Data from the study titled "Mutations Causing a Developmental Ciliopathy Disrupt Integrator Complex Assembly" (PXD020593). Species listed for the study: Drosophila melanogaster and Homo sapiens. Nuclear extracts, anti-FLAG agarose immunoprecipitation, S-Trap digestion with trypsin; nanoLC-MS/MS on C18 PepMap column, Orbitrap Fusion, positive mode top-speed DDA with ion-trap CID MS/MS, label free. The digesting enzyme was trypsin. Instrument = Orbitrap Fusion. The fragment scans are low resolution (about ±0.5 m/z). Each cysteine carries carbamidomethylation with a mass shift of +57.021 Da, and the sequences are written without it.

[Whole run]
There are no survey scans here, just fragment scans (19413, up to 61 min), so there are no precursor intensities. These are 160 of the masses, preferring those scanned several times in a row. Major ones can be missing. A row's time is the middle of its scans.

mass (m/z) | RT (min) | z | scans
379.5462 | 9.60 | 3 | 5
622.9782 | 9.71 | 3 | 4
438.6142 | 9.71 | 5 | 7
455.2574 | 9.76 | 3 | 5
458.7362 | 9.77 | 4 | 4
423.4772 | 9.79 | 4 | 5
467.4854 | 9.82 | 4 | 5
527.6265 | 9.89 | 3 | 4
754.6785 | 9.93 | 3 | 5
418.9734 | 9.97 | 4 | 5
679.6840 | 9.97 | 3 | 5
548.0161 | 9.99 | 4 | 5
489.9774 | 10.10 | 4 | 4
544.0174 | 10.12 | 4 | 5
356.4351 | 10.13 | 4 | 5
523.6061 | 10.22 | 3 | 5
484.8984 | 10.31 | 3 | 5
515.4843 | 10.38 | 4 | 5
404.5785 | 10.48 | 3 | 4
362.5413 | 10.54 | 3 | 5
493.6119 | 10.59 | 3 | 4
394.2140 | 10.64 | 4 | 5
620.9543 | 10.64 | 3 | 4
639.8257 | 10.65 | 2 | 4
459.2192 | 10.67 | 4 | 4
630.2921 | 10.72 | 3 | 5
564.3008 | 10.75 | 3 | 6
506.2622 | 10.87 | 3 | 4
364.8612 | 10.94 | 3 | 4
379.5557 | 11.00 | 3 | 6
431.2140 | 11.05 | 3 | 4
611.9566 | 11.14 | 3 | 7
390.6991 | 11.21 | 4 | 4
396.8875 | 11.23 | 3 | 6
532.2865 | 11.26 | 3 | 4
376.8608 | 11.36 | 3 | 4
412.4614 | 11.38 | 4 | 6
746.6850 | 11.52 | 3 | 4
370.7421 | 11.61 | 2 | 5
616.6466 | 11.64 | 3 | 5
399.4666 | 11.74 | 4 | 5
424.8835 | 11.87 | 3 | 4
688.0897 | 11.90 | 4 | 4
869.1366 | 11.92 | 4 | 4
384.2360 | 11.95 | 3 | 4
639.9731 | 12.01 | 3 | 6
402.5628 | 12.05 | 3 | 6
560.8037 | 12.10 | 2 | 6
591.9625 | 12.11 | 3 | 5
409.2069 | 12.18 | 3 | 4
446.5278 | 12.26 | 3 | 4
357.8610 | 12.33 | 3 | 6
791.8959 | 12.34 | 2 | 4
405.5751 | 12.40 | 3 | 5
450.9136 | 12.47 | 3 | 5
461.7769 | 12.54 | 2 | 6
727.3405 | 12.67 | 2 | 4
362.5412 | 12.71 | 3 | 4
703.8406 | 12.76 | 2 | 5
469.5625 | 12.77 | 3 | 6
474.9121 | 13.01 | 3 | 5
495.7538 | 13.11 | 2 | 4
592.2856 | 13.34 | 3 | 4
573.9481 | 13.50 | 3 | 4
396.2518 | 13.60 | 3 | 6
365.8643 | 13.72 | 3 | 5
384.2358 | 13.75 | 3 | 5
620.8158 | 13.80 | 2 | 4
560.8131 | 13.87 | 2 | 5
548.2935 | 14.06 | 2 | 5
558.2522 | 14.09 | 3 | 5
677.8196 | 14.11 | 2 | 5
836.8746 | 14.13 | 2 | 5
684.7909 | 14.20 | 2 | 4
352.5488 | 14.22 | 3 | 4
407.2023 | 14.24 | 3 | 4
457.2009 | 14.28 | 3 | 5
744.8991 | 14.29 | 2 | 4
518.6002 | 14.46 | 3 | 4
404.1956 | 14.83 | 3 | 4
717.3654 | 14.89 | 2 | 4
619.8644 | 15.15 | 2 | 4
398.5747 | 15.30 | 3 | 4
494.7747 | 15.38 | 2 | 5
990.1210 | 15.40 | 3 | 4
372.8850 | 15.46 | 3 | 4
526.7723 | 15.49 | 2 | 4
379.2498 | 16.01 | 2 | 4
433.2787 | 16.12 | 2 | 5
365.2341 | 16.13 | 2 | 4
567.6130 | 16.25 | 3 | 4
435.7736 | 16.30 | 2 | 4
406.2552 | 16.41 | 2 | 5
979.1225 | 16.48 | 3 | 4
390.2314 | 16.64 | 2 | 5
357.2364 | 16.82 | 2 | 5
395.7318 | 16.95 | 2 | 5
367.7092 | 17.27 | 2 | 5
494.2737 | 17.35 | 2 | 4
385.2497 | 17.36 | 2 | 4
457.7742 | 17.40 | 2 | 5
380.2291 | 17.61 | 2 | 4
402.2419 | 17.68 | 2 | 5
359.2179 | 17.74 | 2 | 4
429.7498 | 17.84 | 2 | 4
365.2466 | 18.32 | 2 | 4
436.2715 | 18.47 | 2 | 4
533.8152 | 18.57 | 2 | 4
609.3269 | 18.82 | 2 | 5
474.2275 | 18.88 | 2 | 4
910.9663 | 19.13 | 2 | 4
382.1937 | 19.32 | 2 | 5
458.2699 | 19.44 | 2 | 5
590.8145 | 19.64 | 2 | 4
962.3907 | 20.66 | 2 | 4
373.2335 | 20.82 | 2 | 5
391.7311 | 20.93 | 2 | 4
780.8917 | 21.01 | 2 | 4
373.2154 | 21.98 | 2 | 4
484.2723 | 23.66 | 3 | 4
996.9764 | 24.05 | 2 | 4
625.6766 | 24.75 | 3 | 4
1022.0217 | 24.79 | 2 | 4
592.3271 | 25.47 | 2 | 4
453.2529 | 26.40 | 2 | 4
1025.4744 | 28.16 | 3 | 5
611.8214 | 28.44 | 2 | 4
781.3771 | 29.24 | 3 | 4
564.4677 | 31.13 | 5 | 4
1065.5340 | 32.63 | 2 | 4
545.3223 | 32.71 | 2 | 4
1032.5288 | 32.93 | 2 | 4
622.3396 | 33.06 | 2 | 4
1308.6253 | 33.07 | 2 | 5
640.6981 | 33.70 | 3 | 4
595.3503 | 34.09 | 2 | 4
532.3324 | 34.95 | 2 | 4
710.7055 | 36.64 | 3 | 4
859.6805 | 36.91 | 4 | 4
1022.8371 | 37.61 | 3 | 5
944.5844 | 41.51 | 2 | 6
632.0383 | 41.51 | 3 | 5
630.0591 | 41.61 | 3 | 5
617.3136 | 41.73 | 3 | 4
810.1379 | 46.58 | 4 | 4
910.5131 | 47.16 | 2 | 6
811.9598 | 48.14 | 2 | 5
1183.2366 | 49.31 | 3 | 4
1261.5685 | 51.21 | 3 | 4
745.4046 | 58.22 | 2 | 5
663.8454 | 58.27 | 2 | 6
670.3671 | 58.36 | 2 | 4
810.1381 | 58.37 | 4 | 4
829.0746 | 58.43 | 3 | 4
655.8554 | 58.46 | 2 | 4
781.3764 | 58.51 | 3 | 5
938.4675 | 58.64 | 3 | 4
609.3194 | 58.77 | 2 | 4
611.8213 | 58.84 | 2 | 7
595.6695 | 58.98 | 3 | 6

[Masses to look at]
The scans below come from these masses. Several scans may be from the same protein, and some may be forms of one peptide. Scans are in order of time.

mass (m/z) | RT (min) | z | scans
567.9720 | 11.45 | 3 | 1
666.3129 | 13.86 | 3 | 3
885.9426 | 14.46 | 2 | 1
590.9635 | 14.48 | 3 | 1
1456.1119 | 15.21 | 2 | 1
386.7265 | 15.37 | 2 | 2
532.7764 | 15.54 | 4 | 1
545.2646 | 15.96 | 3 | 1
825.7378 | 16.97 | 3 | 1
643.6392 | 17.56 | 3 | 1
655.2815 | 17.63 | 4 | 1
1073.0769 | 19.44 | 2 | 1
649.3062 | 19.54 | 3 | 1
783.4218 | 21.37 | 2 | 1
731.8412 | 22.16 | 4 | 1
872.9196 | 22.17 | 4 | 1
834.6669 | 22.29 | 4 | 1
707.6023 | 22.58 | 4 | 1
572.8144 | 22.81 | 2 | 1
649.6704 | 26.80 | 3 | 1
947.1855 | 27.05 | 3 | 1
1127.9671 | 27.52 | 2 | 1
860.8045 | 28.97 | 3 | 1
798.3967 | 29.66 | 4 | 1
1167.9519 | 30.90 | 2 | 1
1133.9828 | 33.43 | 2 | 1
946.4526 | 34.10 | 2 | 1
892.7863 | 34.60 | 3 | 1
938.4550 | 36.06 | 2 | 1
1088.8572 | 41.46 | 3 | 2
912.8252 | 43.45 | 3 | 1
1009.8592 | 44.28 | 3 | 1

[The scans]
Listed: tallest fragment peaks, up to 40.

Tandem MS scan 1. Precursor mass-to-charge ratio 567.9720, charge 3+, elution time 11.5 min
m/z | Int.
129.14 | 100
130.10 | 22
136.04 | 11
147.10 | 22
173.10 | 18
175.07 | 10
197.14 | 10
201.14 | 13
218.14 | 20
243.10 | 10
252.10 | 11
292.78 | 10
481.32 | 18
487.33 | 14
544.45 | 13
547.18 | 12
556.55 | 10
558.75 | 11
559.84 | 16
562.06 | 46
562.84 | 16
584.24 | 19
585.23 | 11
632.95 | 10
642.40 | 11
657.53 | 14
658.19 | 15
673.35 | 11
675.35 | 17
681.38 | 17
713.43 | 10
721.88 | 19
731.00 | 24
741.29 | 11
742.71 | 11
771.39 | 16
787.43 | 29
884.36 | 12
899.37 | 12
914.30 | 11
Peak annotations: 147.10 = y1, 218.14 = y2, 547.18 = y5, 675.35 = y6, 731.00 = y13^2+, 787.43 = y14^2+, 741.29 = b6, 899.37 = b8, 129.14 = y1-H2O, 201.14 = y2-NH3, 721.88 = y13-H2O^2+, 713.43 = a6, 481.32 = y9^2+ or b4-H2O, 562.06 = precursor-H2O^3+
Top hit: KIEQLESAKQEAEAK - almost certain

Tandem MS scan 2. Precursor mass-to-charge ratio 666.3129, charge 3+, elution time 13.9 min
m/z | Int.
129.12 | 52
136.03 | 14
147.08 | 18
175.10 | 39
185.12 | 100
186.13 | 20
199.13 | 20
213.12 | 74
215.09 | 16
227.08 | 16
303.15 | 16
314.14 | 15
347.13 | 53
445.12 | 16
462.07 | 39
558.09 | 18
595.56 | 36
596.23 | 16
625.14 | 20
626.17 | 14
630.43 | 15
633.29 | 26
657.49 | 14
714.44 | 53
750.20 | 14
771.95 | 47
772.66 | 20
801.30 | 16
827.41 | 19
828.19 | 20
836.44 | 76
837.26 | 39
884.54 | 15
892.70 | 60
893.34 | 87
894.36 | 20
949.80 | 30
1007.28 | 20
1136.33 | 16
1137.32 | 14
Peak annotations: 175.10 = y1, 347.13 = y3, 462.07 = y4, 750.20 = y6, 1007.28 = y8, 1136.33 = y9, 714.44 = y11^2+, 771.95 = y12^2+, 836.44 = y13^2+, 558.09 = y13^3+, 893.34 = y14^2+, 595.56 = y14^3+, 949.80 = y15^2+, 213.12 = b2, 445.12 = y4-NH3, 827.41 = y13-H2O^2+, 185.12 = a2, 136.03 = immonium Y, 1137.32 = y9 M+1
Top hit: VLIEDYKEQECKN[+0.9840]GDR - almost certain

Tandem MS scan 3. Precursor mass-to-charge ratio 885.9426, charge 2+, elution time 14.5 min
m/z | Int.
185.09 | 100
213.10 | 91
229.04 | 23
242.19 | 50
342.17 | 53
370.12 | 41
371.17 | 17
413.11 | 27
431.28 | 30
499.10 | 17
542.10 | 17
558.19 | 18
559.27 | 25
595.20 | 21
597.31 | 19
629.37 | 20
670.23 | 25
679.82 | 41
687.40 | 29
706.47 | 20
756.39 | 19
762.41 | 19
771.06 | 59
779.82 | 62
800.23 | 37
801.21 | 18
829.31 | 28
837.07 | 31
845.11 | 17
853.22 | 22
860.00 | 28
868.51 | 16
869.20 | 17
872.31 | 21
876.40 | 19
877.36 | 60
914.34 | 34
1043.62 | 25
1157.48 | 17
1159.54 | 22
Peak annotations: 431.28 = y3, 559.27 = y4, 687.40 = y5, 800.23 = y6, 914.34 = y7, 1043.62 = y8, 1157.48 = y9, 679.82 = y11^2+, 779.82 = y13^2+, 213.10 = b2, 342.17 = b3, 542.10 = y4-NH3, 670.23 = y5-NH3, 706.47 = y12-H2O^2+, 597.31 = b6-NH3, 185.09 = a2, 413.11 = b4 or y3-H2O, 829.31 = y14^2+ or a8, 877.36 = precursor-H2O^2+, 801.21 = y6 M+1
Top hit: IVEASNNENLQQHFK - almost certain

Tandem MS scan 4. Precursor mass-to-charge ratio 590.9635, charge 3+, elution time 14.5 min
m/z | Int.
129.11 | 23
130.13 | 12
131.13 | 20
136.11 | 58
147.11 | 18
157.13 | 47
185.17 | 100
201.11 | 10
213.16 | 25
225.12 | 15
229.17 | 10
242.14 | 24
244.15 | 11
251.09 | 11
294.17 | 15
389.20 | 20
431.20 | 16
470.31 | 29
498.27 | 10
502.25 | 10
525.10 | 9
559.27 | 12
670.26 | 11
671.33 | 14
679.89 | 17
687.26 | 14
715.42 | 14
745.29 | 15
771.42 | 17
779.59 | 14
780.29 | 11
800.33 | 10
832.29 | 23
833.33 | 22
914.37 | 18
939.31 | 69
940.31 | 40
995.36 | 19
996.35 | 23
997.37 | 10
Same neutral mass as scan 3, at another charge and at about the same time. The peaks in common include that scan's b2, y3, y4, y5, y6, y7, y11^2+ and y13^2+.
Peak annotations: 147.11 = y1, 294.17 = y2, 431.20 = y3, 559.27 = y4, 687.26 = y5, 800.33 = y6, 914.37 = y7, 679.89 = y11^2+, 715.42 = y12^2+, 780.29 = y13^2+, 213.16 = b2, 129.11 = y1-H2O, 185.17 = a2
Top hit: IVEASNNENLQQHFK - almost certain

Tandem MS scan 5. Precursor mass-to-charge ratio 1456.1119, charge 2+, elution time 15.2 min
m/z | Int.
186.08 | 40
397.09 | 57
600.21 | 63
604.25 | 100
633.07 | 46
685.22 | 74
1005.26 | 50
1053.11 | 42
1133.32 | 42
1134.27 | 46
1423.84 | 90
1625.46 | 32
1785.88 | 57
Peak annotations: 604.25 = y6, 1133.32 = y11, 633.07 = b5
Top hit: IKM[+15.9949]EDAEQADEEDEEEEEAAPSVSSK - about even

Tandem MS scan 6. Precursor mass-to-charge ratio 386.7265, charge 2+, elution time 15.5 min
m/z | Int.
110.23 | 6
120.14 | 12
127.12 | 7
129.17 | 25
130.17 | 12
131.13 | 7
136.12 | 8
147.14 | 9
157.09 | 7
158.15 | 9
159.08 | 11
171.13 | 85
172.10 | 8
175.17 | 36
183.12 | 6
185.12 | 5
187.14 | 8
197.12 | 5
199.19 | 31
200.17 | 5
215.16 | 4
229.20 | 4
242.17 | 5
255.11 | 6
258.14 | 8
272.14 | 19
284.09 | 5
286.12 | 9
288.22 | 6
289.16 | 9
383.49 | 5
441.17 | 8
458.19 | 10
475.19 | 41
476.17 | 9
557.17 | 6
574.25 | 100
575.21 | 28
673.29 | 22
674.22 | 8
Peak annotations: none
Top hit: no reliable match

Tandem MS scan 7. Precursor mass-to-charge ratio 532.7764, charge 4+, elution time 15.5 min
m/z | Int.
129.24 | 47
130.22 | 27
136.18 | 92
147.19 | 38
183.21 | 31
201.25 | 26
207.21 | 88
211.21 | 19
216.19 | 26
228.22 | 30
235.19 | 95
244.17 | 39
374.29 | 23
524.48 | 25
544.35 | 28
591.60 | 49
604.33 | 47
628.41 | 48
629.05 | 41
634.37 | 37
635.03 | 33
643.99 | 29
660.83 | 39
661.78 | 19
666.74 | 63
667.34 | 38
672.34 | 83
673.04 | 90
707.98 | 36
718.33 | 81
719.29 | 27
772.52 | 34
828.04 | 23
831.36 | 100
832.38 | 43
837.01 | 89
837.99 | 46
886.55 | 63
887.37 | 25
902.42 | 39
Peak annotations: 147.19 = y1, 374.29 = y3, 544.35 = y5, 672.34 = y6, 643.99 = y11^2+, 707.98 = y12^2+, 772.52 = y13^2+, 837.01 = y14^2+, 886.55 = y15^2+, 591.60 = y15^3+, 228.22 = b2, 828.04 = y14-H2O^2+, 211.21 = b2-NH3
Top hit: LNEVEEKERAEEQGINLK - almost certain

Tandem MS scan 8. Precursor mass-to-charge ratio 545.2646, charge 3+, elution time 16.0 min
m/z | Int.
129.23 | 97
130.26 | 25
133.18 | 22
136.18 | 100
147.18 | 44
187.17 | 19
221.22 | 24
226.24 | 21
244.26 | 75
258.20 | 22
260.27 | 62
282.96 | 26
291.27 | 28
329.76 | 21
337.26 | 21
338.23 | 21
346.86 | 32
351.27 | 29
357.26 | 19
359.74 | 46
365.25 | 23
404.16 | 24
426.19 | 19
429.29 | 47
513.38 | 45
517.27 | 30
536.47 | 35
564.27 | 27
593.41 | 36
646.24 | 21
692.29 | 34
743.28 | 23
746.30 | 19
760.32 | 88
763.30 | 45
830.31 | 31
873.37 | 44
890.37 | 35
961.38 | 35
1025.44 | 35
Peak annotations: 147.18 = y1, 743.28 = y6, 1025.44 = y9, 513.38 = y9^2+, 593.41 = y10^2+, 221.22 = b2, 258.20 = y2-NH3, 429.29 = y4 or y7^2+, 136.18 = immonium Y
Top hit: YGEVCPANWKPGQK - highly likely

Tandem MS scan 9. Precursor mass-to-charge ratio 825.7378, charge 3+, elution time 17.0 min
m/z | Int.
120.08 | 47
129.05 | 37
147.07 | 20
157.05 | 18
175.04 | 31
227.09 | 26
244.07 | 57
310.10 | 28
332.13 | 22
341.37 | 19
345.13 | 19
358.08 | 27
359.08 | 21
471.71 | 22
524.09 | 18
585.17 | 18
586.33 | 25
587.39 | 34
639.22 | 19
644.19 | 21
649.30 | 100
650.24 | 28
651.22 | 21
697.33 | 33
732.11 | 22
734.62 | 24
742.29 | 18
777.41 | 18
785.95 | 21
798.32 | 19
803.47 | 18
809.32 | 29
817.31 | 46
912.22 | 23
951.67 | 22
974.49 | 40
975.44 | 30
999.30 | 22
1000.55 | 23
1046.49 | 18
Peak annotations: 147.07 = y1, 244.07 = y2, 358.08 = y3, 585.17 = y5, 587.39 = y10^2+, 974.49 = b9, 227.09 = y2-NH3, 697.33 = y6-NH3, 742.29 = y13-H2O^2+, 809.32 = b8-H2O, 129.05 = y1-H2O or b2^2+, 120.08 = immonium F, 975.44 = b9 M+1
Top hit: KKIEATGVFVNDDDNDENINPK - highly likely

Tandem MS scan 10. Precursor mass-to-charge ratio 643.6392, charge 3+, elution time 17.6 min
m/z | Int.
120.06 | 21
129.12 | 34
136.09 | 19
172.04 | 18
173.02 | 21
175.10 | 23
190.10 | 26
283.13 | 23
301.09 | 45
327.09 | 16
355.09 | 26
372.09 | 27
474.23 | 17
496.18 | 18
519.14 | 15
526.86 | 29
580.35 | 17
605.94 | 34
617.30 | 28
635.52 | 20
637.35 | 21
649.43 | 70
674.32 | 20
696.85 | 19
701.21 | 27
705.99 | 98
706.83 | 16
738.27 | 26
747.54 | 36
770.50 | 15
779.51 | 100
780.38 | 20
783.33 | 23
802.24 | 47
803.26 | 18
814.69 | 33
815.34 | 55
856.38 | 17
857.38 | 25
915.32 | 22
Peak annotations: none
Top hit: unassigned

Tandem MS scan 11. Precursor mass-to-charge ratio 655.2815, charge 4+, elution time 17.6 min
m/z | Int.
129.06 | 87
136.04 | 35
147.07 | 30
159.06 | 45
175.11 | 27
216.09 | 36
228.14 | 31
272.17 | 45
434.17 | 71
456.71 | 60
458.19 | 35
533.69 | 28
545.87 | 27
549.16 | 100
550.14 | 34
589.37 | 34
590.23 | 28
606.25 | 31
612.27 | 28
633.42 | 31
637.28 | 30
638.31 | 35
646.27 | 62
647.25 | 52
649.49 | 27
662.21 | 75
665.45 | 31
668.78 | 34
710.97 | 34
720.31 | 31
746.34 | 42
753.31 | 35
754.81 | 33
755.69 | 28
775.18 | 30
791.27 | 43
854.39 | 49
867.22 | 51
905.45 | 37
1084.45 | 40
Peak annotations: 175.11 = y1, 434.17 = y4, 549.16 = y5, 662.21 = y6, 791.27 = y7, 854.39 = y22^3+, 545.87 = b9^2+, 589.37 = b10^2+, 228.14 = y2-H2O, 159.06 = a2, 136.04 = immonium Y, 550.14 = y5 M+1
Top hit: GEVYHGYHFSCTACGTELDSTAR - highly likely

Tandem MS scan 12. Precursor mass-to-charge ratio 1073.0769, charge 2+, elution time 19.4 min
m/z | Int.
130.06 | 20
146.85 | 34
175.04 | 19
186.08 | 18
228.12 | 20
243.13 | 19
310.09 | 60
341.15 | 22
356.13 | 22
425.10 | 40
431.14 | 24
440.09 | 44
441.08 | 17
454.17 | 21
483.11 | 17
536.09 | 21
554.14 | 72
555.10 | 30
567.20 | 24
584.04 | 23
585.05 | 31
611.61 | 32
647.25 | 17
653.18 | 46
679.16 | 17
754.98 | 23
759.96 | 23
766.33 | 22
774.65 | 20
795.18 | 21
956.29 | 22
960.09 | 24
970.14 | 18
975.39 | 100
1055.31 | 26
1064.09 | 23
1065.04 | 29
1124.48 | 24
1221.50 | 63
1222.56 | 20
Peak annotations: 175.04 = y1, 440.09 = y3, 956.29 = y9, 1124.48 = y11, 1221.50 = y12, 611.61 = y12^2+, 960.09 = y18^2+, 454.17 = b4, 795.18 = b7, 536.09 = b5-NH3, 1064.09 = precursor-H2O^2+, 441.08 = y3 M+1, 1222.56 = y12 M+1
Top hit: ILINVNQEPPAAATSSVHQR - highly likely

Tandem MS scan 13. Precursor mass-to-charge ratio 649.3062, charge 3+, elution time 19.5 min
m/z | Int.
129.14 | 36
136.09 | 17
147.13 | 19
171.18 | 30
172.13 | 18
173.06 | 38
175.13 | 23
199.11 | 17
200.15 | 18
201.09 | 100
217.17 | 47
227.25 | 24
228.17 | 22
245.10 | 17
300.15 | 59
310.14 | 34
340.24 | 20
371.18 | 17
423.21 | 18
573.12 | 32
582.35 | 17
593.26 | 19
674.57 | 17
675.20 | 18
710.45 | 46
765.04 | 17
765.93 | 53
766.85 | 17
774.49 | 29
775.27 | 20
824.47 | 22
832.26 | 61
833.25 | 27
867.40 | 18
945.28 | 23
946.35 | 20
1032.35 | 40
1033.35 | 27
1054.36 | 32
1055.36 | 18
Peak annotations: 175.13 = y1, 573.12 = y4, 832.26 = y7, 945.28 = y8, 1032.35 = y9, 582.35 = y10^2+, 675.20 = y12^2+, 710.45 = y13^2+, 774.49 = y14^2+, 201.09 = b2, 300.15 = b3, 173.06 = a2, 371.18 = a4, 833.25 = y7 M+1, 1033.35 = y9 M+1
Top hit: AEVVQAANMSLGAMHCTR - almost certain

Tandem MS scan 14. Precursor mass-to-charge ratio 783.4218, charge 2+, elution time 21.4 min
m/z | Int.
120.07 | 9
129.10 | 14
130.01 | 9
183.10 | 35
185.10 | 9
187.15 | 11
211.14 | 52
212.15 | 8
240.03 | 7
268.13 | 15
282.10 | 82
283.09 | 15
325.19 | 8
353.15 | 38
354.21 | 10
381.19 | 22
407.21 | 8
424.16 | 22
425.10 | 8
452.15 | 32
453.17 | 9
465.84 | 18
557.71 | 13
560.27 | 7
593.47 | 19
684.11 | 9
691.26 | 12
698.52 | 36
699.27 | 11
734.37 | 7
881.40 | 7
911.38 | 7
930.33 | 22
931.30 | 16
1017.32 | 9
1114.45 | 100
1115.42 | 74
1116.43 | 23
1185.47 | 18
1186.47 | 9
Peak annotations: 560.27 = y5, 691.26 = y6, 930.33 = y9, 465.84 = y9^2+, 1017.32 = y10, 1114.45 = y11, 557.71 = y11^2+, 1185.47 = y12, 593.47 = y12^2+, 698.52 = y14^2+, 734.37 = y15^2+, 268.13 = b3, 381.19 = b4, 452.15 = b5, 129.10 = y1-H2O, 240.03 = a3, 353.15 = a4, 424.16 = a5, 453.17 = b5 M+1, 931.30 = y9 M+1, 1115.42 = y11 M+1, 1186.47 = y12 M+1
Top hit: VAPLAPSPAAMEVQGK - almost certain

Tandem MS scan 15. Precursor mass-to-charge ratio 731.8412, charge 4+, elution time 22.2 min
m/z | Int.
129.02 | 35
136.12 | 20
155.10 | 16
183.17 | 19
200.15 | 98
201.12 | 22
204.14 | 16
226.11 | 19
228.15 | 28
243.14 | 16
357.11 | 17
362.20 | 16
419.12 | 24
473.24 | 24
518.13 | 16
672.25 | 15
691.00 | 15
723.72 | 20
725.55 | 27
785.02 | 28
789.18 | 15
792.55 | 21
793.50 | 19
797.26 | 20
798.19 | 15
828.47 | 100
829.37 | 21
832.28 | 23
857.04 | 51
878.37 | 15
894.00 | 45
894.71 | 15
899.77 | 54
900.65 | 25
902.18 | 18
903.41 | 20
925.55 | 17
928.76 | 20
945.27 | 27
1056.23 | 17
Peak annotations: 204.14 = y2, 797.26 = y7, 925.55 = y8, 828.47 = y14^2+, 878.37 = y15^2+, 1056.23 = y18^2+, 785.02 = y20^3+, 857.04 = y22^3+, 899.77 = y23^3+, 228.15 = b2, 357.11 = b3, 129.02 = y1-H2O, 894.00 = y23-H2O^3+, 200.15 = a2
Top hit: NLETDLQNNKVPQCDDDKFSEVMGK - highly likely

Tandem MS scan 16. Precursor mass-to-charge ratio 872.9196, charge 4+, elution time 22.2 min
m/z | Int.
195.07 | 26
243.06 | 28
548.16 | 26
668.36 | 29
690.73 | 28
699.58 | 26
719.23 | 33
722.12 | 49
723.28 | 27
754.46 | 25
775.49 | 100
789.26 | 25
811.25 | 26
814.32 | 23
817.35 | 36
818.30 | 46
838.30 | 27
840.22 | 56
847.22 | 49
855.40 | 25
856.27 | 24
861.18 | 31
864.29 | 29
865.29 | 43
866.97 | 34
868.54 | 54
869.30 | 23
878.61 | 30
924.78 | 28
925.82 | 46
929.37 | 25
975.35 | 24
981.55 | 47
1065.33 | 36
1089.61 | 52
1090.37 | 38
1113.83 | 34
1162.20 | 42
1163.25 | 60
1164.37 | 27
Peak annotations: 719.23 = y6, 847.22 = y8, 975.35 = y9, 754.46 = y14^2+, 811.25 = y15^2+, 924.78 = y17^2+, 981.55 = y18^2+, 1089.61 = y20^2+, 1163.25 = y21^2+, 195.07 = b2, 722.12 = b7, 699.58 = b13^2+, 817.35 = b8-H2O, 690.73 = y13^2+ or b13-H2O^2+, 723.28 = b7 M+1
Top hit: GHDAINNLQSNFSELNINKPSGYQGASNQQSR - highly likely

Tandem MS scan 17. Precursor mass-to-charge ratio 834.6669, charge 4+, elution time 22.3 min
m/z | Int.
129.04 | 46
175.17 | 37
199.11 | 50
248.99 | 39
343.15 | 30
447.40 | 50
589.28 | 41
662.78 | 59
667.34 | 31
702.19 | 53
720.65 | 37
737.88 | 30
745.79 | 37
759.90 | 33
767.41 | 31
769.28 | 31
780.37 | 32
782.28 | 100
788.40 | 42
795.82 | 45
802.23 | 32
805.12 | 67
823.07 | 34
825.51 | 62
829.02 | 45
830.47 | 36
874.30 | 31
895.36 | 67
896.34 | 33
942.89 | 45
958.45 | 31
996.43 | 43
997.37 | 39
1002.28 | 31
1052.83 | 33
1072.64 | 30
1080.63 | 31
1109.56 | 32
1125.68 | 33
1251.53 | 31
Peak annotations: 343.15 = y7^2+, 782.28 = y8, 895.36 = y9, 1109.56 = y11, 1251.53 = y13, 996.43 = y32^3+, 175.17 = b3^2+, 823.07 = b8, 662.78 = b14^2+, 129.04 = y1-H2O, 896.34 = y9 M+1
Top hit: HNPSACVGASSGQAQSTGSSVIAATLLPTAASAHK isolated at M+1 - highly likely

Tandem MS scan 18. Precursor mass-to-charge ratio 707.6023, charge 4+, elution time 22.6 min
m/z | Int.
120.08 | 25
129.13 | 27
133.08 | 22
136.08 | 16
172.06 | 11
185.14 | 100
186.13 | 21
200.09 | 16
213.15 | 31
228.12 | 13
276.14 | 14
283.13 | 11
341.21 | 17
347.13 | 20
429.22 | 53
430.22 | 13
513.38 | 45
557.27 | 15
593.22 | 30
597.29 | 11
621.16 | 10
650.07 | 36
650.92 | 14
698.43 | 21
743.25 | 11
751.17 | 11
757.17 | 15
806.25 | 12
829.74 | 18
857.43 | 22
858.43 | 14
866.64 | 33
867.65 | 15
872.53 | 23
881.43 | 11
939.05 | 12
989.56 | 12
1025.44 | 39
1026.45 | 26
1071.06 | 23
Against scan 8, this peptide measures about 1193.61 Da heavier. Recurring here: scan 8's y6, y9, y9^2+ and y10^2+.
Peak annotations: 429.22 = y4, 557.27 = y5, 743.25 = y6, 857.43 = y7, 1025.44 = y9, 513.38 = y9^2+, 593.22 = y10^2+, 881.43 = y15^2+, 939.05 = y16^2+, 989.56 = y17^2+, 1071.06 = y18^2+, 757.17 = y19^3+, 806.25 = y20^3+, 829.74 = y21^3+, 213.15 = b2, 341.21 = b3, 698.43 = y12-H2O^2+, 185.14 = a2, 872.53 = y15-H2O^2+ or y22^3+, 120.08 = immonium F, 136.08 = immonium Y, 430.22 = y4 M+1, 858.43 = y7 M+1, 1026.45 = y9 M+1
Top hit: LVQAFQYTDKYGEVCPANWKPGQK - almost certain

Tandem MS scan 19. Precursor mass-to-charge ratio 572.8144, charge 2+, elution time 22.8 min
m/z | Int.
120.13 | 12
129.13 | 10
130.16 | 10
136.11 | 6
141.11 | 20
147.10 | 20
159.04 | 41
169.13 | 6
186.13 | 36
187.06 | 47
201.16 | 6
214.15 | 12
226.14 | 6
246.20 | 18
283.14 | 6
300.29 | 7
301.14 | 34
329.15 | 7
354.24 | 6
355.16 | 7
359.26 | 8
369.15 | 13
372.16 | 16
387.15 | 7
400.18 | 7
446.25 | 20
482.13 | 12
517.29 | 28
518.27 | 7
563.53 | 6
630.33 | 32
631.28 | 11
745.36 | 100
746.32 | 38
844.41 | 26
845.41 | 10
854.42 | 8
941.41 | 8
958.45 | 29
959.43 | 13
Peak annotations: 147.10 = y1, 246.20 = y2, 359.26 = y3, 446.25 = y4, 517.29 = y5, 630.33 = y6, 745.36 = y7, 844.41 = y8, 958.45 = y9, 187.06 = b2, 301.14 = b3, 400.18 = b4, 129.13 = y1-H2O, 941.41 = y9-NH3, 169.13 = b2-H2O, 283.14 = b3-H2O, 159.04 = a2, 372.16 = a4, 518.27 = y5 M+1, 631.28 = y6 M+1, 746.32 = y7 M+1, 845.41 = y8 M+1, 959.43 = y9 M+1
Top hit: GENVDLASIVK - almost certain

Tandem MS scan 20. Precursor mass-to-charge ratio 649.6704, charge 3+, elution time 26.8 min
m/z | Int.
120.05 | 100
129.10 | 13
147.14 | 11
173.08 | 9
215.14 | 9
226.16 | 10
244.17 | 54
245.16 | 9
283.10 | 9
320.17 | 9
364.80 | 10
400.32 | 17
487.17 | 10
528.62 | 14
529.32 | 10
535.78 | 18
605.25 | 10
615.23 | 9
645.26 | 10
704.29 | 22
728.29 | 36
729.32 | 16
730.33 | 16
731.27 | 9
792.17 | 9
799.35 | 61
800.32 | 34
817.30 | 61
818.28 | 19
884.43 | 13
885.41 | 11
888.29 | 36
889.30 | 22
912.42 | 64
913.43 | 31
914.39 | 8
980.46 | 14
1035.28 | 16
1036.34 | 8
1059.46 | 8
Peak annotations: 147.14 = y1, 244.17 = y2, 487.17 = y4, 615.23 = y5, 730.33 = y6, 817.30 = y7, 888.29 = y8, 1035.28 = y9, 728.29 = b6, 364.80 = b6^2+, 799.35 = b7, 400.32 = b7^2+, 912.42 = b8, 1059.46 = b9, 129.10 = y1-H2O, 226.16 = y2-H2O, 120.05 = immonium F, 729.32 = b6 M+1, 731.27 = y6 M+1, 800.32 = b7 M+1, 818.28 = y7 M+1, 889.30 = y8 M+1, 913.43 = b8 M+1, 1036.34 = y9 M+1
Top hit: FRPIVDALFASDQQDPK - almost certain

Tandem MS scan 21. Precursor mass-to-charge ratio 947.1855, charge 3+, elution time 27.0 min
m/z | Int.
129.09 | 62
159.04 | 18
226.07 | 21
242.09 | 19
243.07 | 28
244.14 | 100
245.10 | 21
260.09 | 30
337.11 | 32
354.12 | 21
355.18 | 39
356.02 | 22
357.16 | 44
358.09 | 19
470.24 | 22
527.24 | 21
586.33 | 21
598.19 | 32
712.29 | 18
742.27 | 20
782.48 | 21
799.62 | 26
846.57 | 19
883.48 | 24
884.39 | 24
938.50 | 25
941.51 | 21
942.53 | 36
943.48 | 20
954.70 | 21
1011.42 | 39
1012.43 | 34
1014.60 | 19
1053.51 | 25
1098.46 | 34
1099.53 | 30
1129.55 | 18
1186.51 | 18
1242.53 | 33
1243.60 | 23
Peak annotations: 244.14 = y2, 357.16 = y3, 470.24 = y4, 598.19 = y5, 782.48 = y7, 883.48 = y8, 954.70 = y9, 1011.42 = y10, 1242.53 = y13, 260.09 = b2, 586.33 = b12^2+, 799.62 = b16^2+, 129.09 = y1-H2O, 226.07 = y2-H2O, 242.09 = b2-H2O, 243.07 = b2-NH3, 1098.46 = y11 or y23^2+, 941.51 = precursor-H2O^3+, 1243.60 = y13 M+1
Top hit: MKTPVSAAANLSIQNAGSSGATAIQIIPK - almost certain

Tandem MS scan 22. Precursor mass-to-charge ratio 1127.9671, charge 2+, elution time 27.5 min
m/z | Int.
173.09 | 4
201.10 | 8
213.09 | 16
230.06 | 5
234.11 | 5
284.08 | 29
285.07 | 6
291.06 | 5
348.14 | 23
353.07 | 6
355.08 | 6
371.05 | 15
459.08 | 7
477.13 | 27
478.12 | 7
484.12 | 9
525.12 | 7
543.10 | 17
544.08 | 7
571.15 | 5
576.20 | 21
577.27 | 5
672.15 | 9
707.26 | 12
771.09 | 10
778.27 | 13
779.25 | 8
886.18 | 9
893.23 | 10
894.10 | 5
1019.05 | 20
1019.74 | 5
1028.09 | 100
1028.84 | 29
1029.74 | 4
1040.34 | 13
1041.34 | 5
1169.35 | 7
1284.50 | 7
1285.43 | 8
Peak annotations: 234.11 = y2, 291.06 = y3, 348.14 = y4, 477.13 = y5, 576.20 = y6, 707.26 = y7, 778.27 = y8, 893.23 = y9, 1040.34 = y10, 1169.35 = y11, 1284.50 = y12, 886.18 = y17^2+, 1028.09 = y20^2+, 201.10 = b2, 484.12 = b5, 571.15 = b6, 459.08 = y5-H2O, 1019.05 = y20-H2O^2+, 173.09 = a2, 543.10 = a6, 478.12 = y5 M+1, 577.27 = y6 M+1, 779.25 = y8 M+1, 894.10 = y9 M+1, 1041.34 = y10 M+1
Top hit: AEPDASGDEVDEFDAMVEGGSK - almost certain

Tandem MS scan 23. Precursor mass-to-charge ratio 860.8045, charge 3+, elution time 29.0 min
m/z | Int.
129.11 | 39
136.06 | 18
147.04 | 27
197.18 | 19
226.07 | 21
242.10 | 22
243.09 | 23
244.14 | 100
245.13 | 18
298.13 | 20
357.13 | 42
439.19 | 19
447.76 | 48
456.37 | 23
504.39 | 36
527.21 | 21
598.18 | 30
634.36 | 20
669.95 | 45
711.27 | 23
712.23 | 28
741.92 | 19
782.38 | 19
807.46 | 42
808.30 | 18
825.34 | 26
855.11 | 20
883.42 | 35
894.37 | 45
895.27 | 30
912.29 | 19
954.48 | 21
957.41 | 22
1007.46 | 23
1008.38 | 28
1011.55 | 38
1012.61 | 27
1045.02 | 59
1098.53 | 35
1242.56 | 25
Relative to scan 21, the neutral mass is about 259.14 Da lighter. Recurring here: scan 21's y2, y3, y7, y8, y9, y10 and y13. Moved by the same mass, divided by the ion's charge: that scan's b16^2+ to 669.95 (b14^2+ here).
Peak annotations: 147.04 = y1, 244.14 = y2, 357.13 = y3, 711.27 = y6, 782.38 = y7, 883.42 = y8, 954.48 = y9, 1011.55 = y10, 1098.53 = y11, 1242.56 = y13, 298.13 = b3, 527.21 = b6, 598.18 = b7, 712.23 = b8, 825.34 = b9, 912.29 = b10, 634.36 = b13^2+, 669.95 = b14^2+, 741.92 = b16^2+, 226.07 = y2-H2O, 894.37 = b10-H2O, 1007.46 = b11-H2O, 1008.38 = b11-NH3, 895.27 = b10-H2O M+1, 1012.61 = y10 M+1
Top hit: TPVSAAANLSIQNAGSSGATAIQIIPK - almost certain

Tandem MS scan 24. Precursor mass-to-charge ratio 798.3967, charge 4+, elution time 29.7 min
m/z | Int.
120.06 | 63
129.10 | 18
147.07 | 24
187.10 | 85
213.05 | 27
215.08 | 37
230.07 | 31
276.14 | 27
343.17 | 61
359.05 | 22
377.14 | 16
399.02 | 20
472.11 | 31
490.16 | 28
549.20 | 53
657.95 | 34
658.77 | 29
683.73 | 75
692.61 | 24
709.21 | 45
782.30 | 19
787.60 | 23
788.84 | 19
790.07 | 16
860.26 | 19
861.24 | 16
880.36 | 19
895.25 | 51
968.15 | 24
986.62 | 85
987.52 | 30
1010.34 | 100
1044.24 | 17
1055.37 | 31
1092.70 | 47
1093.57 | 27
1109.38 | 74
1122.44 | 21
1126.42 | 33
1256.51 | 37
Peak annotations: 147.07 = y1, 787.60 = y13^2+, 880.36 = y15^2+, 986.62 = y17^2+, 1044.24 = y18^2+, 1092.70 = y19^2+, 276.14 = b3, 860.26 = b11, 1109.38 = b23^2+, 129.10 = y1-H2O, 490.16 = a7, 120.06 = immonium F
Top hit: SMGGGAGAGDVFPDPDGEPVEFKITEEIIKK - highly likely

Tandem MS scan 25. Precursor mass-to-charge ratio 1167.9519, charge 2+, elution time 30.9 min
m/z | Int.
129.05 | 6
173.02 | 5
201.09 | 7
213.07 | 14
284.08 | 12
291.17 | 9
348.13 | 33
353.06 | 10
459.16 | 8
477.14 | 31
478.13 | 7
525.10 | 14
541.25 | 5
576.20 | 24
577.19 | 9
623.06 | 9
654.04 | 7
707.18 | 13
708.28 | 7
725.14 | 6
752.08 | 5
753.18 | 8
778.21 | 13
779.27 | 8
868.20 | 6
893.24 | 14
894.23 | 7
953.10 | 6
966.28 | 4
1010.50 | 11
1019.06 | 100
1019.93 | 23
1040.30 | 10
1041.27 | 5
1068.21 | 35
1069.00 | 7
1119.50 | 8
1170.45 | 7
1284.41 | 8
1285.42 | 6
Relative to scan 22, this peptide measures about 79.97 Da heavier. Shared peaks include that scan's y4, y5, y6, y7, y8, y9, y10 and y12.
Peak annotations: 291.17 = y3, 348.13 = y4, 477.14 = y5, 576.20 = y6, 707.18 = y7, 778.21 = y8, 893.24 = y9, 1040.30 = y10, 1284.41 = y12, 201.09 = b2, 129.05 = y1-H2O, 459.16 = y5-H2O, 1010.50 = y19-H2O^2+, 725.14 = b8-H3PO4, 173.02 = a2, 623.06 = a6, 1019.06 = y20-H3PO4^2+ or y19^2+, 1068.21 = b11-H3PO4 or y20^2+, 478.13 = y5 M+1, 577.19 = y6 M+1, 779.27 = y8 M+1, 894.23 = y9 M+1, 1041.27 = y10 M+1, 1285.42 = y12 M+1
Top hit: AEPDAS[+79.9663]GDEVDEFDAMVEGGSK - highly likely

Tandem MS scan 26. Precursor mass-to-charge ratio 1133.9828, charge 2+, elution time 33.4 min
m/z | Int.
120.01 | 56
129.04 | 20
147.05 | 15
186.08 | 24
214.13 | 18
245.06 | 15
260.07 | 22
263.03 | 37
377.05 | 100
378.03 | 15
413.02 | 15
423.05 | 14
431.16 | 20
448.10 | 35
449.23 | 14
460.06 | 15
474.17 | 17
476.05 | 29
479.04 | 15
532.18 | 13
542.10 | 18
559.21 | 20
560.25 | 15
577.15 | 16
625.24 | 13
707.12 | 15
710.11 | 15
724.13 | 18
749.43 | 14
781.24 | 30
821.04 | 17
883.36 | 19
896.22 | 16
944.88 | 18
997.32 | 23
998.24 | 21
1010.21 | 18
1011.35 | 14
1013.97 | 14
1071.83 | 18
Peak annotations: 147.05 = y1, 260.07 = y2, 474.17 = y4, 781.24 = y6, 997.32 = y8, 263.03 = b2, 377.05 = b3, 476.05 = b4, 577.15 = b5, 724.13 = b6, 129.04 = y1-H2O, 245.06 = b2-H2O, 559.21 = b5-H2O, 707.12 = b6-NH3, 448.10 = a4, 896.22 = y7 or y15^2+, 378.03 = b3 M+1
Top hit: FDNVTFNMDDATDCFDVLK - almost certain

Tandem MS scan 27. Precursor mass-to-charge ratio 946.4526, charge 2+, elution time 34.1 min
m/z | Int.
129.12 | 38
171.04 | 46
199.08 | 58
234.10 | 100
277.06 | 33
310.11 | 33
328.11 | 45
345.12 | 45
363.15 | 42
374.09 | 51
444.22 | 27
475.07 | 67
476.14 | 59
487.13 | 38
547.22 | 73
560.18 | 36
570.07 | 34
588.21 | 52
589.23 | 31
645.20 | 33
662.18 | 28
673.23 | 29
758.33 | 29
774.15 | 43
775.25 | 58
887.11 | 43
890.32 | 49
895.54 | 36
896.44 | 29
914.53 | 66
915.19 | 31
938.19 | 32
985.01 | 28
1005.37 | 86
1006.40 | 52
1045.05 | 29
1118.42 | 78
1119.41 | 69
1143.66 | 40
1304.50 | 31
Peak annotations: 234.10 = y2, 363.15 = y3, 547.22 = y5, 662.18 = y6, 775.25 = y7, 890.32 = y8, 1005.37 = y9, 1118.42 = y10, 1304.50 = y11, 199.08 = b2, 328.11 = b3, 475.07 = b4, 588.21 = b5, 774.15 = b6, 129.12 = y1-H2O, 758.33 = y7-NH3, 310.11 = b3-H2O, 570.07 = b5-H2O, 171.04 = a2, 560.18 = y10^2+ or a5, 887.11 = b7 or y15-H2O^2+, 1006.40 = y9 M+1, 1119.41 = y10 M+1
Top hit: TPEM[+15.9949]LWLDDLDALESK - almost certain

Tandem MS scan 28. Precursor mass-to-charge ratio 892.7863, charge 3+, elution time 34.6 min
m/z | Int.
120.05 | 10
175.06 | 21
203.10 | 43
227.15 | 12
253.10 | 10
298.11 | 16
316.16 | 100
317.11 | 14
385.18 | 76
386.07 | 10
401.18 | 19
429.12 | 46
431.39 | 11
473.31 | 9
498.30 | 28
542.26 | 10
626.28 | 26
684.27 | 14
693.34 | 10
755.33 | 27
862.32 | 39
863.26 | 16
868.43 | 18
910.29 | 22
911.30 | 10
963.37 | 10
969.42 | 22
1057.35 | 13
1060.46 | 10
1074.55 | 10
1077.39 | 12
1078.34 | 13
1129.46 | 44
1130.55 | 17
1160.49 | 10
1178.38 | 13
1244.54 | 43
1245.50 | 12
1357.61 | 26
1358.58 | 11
Peak annotations: 175.06 = y1, 862.32 = y7, 963.37 = y8, 1077.39 = y9, 1178.38 = y10, 910.29 = b8, 1057.35 = b9, 693.34 = b12^2+, 1060.46 = y9-NH3, 1160.49 = y10-H2O, 684.27 = b6 or b12-H2O^2+, 120.05 = immonium F, 863.26 = y7 M+1, 911.30 = b8 M+1
Top hit: DLACHSLIFINTLTNTPTDLNFR - highly likely

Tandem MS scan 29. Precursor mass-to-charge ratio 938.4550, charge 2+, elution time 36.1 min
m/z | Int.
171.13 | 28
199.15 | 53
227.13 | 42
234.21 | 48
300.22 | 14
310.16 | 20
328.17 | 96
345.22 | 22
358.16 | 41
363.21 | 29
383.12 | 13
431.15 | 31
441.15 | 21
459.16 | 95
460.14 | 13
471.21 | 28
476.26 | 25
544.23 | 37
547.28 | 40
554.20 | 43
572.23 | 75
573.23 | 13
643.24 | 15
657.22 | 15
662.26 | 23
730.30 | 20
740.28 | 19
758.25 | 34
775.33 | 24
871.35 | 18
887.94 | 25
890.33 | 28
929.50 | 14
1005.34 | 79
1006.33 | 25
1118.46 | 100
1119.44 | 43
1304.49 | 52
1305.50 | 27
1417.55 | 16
Relative to scan 27, the neutral mass is about 16.00 Da lighter. Recurring here: scan 27's y3, y5, y6, y7, y8, y9, y10 and y11. Moved by the same mass: that scan's b4 to 459.16, b5 to 572.23, b6 to 758.25.
Peak annotations: 234.21 = y2, 363.21 = y3, 476.26 = y4, 547.28 = y5, 662.26 = y6, 775.33 = y7, 890.33 = y8, 1005.34 = y9, 1118.46 = y10, 1304.49 = y11, 1417.55 = y12, 887.94 = y15^2+, 199.15 = b2, 328.17 = b3, 459.16 = b4, 572.23 = b5, 758.25 = b6, 871.35 = b7, 345.22 = y3-H2O, 310.16 = b3-H2O, 441.15 = b4-H2O, 554.20 = b5-H2O, 740.28 = b6-H2O, 171.13 = a2, 300.22 = a3, 431.15 = a4, 544.23 = a5, 730.30 = a6, 929.50 = precursor-H2O^2+, 460.14 = b4 M+1, 573.23 = b5 M+1, 1006.33 = y9 M+1, 1119.44 = y10 M+1, 1305.50 = y11 M+1
Top hit: TPEMLWLDDLDALESK - almost certain

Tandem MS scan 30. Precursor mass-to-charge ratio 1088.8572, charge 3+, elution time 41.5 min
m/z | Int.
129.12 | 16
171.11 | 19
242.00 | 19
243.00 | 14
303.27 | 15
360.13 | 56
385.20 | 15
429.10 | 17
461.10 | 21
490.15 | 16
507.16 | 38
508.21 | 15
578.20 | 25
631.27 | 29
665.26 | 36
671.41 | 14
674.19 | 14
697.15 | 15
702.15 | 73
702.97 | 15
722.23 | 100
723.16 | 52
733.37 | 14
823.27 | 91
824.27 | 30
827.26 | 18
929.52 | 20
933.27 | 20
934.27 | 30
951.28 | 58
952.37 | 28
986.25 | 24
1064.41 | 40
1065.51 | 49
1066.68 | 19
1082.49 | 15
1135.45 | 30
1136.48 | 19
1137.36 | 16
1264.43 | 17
Peak annotations: 360.13 = y3, 507.16 = y4, 578.20 = y5, 665.26 = y6, 722.23 = y7, 823.27 = y8, 951.28 = y9, 1064.41 = y10, 1135.45 = y11, 1264.43 = y12, 171.11 = b2, 385.20 = b4, 631.27 = b6, 702.15 = b7, 1065.51 = b20^2+, 490.15 = y4-NH3, 933.27 = y9-H2O, 934.27 = y9-NH3, 242.00 = a3, 674.19 = a7, 508.21 = y4 M+1, 702.97 = b7 M+1, 723.16 = y7 M+1, 824.27 = y8 M+1, 952.37 = y9 M+1, 1136.48 = y11 M+1
Top hit: AVVDMDAPQTQEGVMDSLLEALQTGSAFGQR - almost certain

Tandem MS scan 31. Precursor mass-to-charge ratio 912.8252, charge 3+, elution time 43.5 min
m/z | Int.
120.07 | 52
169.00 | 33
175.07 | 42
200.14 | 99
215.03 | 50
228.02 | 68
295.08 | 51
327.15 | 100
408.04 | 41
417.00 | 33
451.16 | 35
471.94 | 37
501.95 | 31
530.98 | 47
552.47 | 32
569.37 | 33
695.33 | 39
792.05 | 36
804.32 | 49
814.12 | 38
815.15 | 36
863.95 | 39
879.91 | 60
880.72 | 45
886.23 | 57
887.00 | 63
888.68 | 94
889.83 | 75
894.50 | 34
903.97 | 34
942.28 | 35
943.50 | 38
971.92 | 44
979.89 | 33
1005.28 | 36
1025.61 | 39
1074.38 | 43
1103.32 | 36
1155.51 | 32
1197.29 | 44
Peak annotations: 175.07 = y1, 451.16 = y3, 942.28 = y7, 471.94 = y7^2+, 888.68 = y14^2+, 1155.51 = y19^2+, 228.02 = b2, 327.15 = b3, 200.14 = a2, 120.07 = immonium F
Top hit: NLVTDTTSEPYFLSILQHLLYIR - highly likely

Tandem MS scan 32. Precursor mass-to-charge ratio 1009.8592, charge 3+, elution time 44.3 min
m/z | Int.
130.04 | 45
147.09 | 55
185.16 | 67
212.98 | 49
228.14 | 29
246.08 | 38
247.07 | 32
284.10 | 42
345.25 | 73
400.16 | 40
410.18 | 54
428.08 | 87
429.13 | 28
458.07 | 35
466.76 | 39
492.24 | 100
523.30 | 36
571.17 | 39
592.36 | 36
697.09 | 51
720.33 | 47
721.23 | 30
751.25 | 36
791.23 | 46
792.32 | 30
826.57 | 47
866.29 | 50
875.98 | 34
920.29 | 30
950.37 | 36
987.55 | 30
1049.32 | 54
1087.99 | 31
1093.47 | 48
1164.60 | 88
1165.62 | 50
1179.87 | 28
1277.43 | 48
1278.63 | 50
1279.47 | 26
Peak annotations: 147.09 = y1, 246.08 = y2, 345.25 = y3, 492.24 = y4, 720.33 = y6, 791.23 = y7, 920.29 = y8, 1049.32 = y9, 1164.60 = y10, 1277.43 = y11, 212.98 = b2, 284.10 = b3, 428.08 = b5, 950.37 = b10, 697.09 = b14^2+, 826.57 = b16^2+, 875.98 = b17^2+, 228.14 = y2-H2O, 185.16 = a2, 429.13 = b5 M+1, 792.32 = y7 M+1, 1165.62 = y10 M+1
Top hit: VLAGSPPQSILDDVQMVLDEEAEVFVVK - almost certain

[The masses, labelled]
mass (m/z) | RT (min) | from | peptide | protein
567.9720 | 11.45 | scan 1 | KIEQLESAKQEAEAK | dia
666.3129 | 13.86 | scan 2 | VLIEDYKEQECKN[+0.9840]GDR | BcDNA.LD23634 (Q9V3Y5)
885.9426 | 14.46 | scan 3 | IVEASNNENLQQHFK | dia
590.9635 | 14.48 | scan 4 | IVEASNNENLQQHFK | dia
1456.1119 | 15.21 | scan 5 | IKM[+15.9949]EDAEQADEEDEEEEEAAPSVSSK (uncertain) | Top2, if the peptide is right
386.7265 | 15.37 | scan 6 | unassigned | -
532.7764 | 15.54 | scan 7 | LNEVEEKERAEEQGINLK | Top2
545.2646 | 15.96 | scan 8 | YGEVCPANWKPGQK | Prx2
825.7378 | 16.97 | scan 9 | KKIEATGVFVNDDDNDENINPK | BcDNA.LD23634 (Q9V3Y5)
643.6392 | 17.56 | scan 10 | unassigned | -
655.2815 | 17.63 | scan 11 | GEVYHGYHFSCTACGTELDSTAR | stck
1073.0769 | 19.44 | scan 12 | ILINVNQEPPAAATSSVHQR | BcDNA.LD23634 (Q9V3Y5)
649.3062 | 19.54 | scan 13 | AEVVQAANMSLGAMHCTR | stck
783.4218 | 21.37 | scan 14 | VAPLAPSPAAMEVQGK | SREBP
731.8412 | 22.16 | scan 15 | NLETDLQNNKVPQCDDDKFSEVMGK | dia
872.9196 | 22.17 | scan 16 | GHDAINNLQSNFSELNINKPSGYQGASNQQSR | gw
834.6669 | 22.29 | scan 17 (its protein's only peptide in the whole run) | HNPSACVGASSGQAQSTGSSVIAATLLPTAASAHK isolated at M+1 | bin3 (rests on one peptide)
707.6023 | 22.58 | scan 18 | LVQAFQYTDKYGEVCPANWKPGQK | Prx2
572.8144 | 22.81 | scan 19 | GENVDLASIVK | Jra
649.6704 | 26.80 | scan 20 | FRPIVDALFASDQQDPK | dia
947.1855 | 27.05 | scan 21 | MKTPVSAAANLSIQNAGSSGATAIQIIPK | Jra
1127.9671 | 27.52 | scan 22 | AEPDASGDEVDEFDAMVEGGSK | Top2
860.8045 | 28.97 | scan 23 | TPVSAAANLSIQNAGSSGATAIQIIPK | Jra
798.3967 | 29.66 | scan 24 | SMGGGAGAGDVFPDPDGEPVEFKITEEIIKK | Top2
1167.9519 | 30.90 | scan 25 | AEPDAS[+79.9663]GDEVDEFDAMVEGGSK | Top2
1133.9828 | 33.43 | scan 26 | FDNVTFNMDDATDCFDVLK | dia
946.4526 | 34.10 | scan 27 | TPEM[+15.9949]LWLDDLDALESK | Top2
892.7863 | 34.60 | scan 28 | DLACHSLIFINTLTNTPTDLNFR | dia
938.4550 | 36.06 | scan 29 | TPEMLWLDDLDALESK | Top2
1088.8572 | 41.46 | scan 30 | AVVDMDAPQTQEGVMDSLLEALQTGSAFGQR | dia
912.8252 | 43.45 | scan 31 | NLVTDTTSEPYFLSILQHLLYIR | dia
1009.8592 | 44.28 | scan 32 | VLAGSPPQSILDDVQMVLDEEAEVFVVK | BcDNA.LD23634 (Q9V3Y5)

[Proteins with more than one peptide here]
- Scans 1, 3, 4, 15, 20, 26, 28, 30 and 31: 8 peptides of Protein diaphanous (dia, P48608). These scans cover residues 269-285, 287-309, 331-345, 362-403, 468-482, 898-922 and 1015-1045 of its 1091 residues.
- Scans 2, 9, 12 and 32: 4 peptides of BcDNA.LD23634 (BcDNA.LD23634, Q9V3Y5). These scans cover residues 134-149, 576-595, 724-745 and 952-979 of its 998 residues.
- Scans 7, 22, 24, 25, 27 and 29: 4 peptides of DNA topoisomerase 2 (Top2, P15348). These scans cover residues 1160-1193, 1213-1243 and 1279-1300 of its 1447 residues. Scan 5 may belong here too.
- Scans 8 and 18: 2 peptides of Peroxiredoxin 2 (Prx2, Q9V3P0). These scans cover residues 154-177 of its 194 residues.
- Scans 11 and 13: 2 peptides of LIM domain-containing protein (stck, Q8INQ9). These scans cover residues 6-23 and 162-184 of its 348 residues.
- Scans 19, 21 and 23: 3 peptides of Transcription factor Jra (Jra, P18289). These scans cover residues 1-29 and 249-259 of its 289 residues.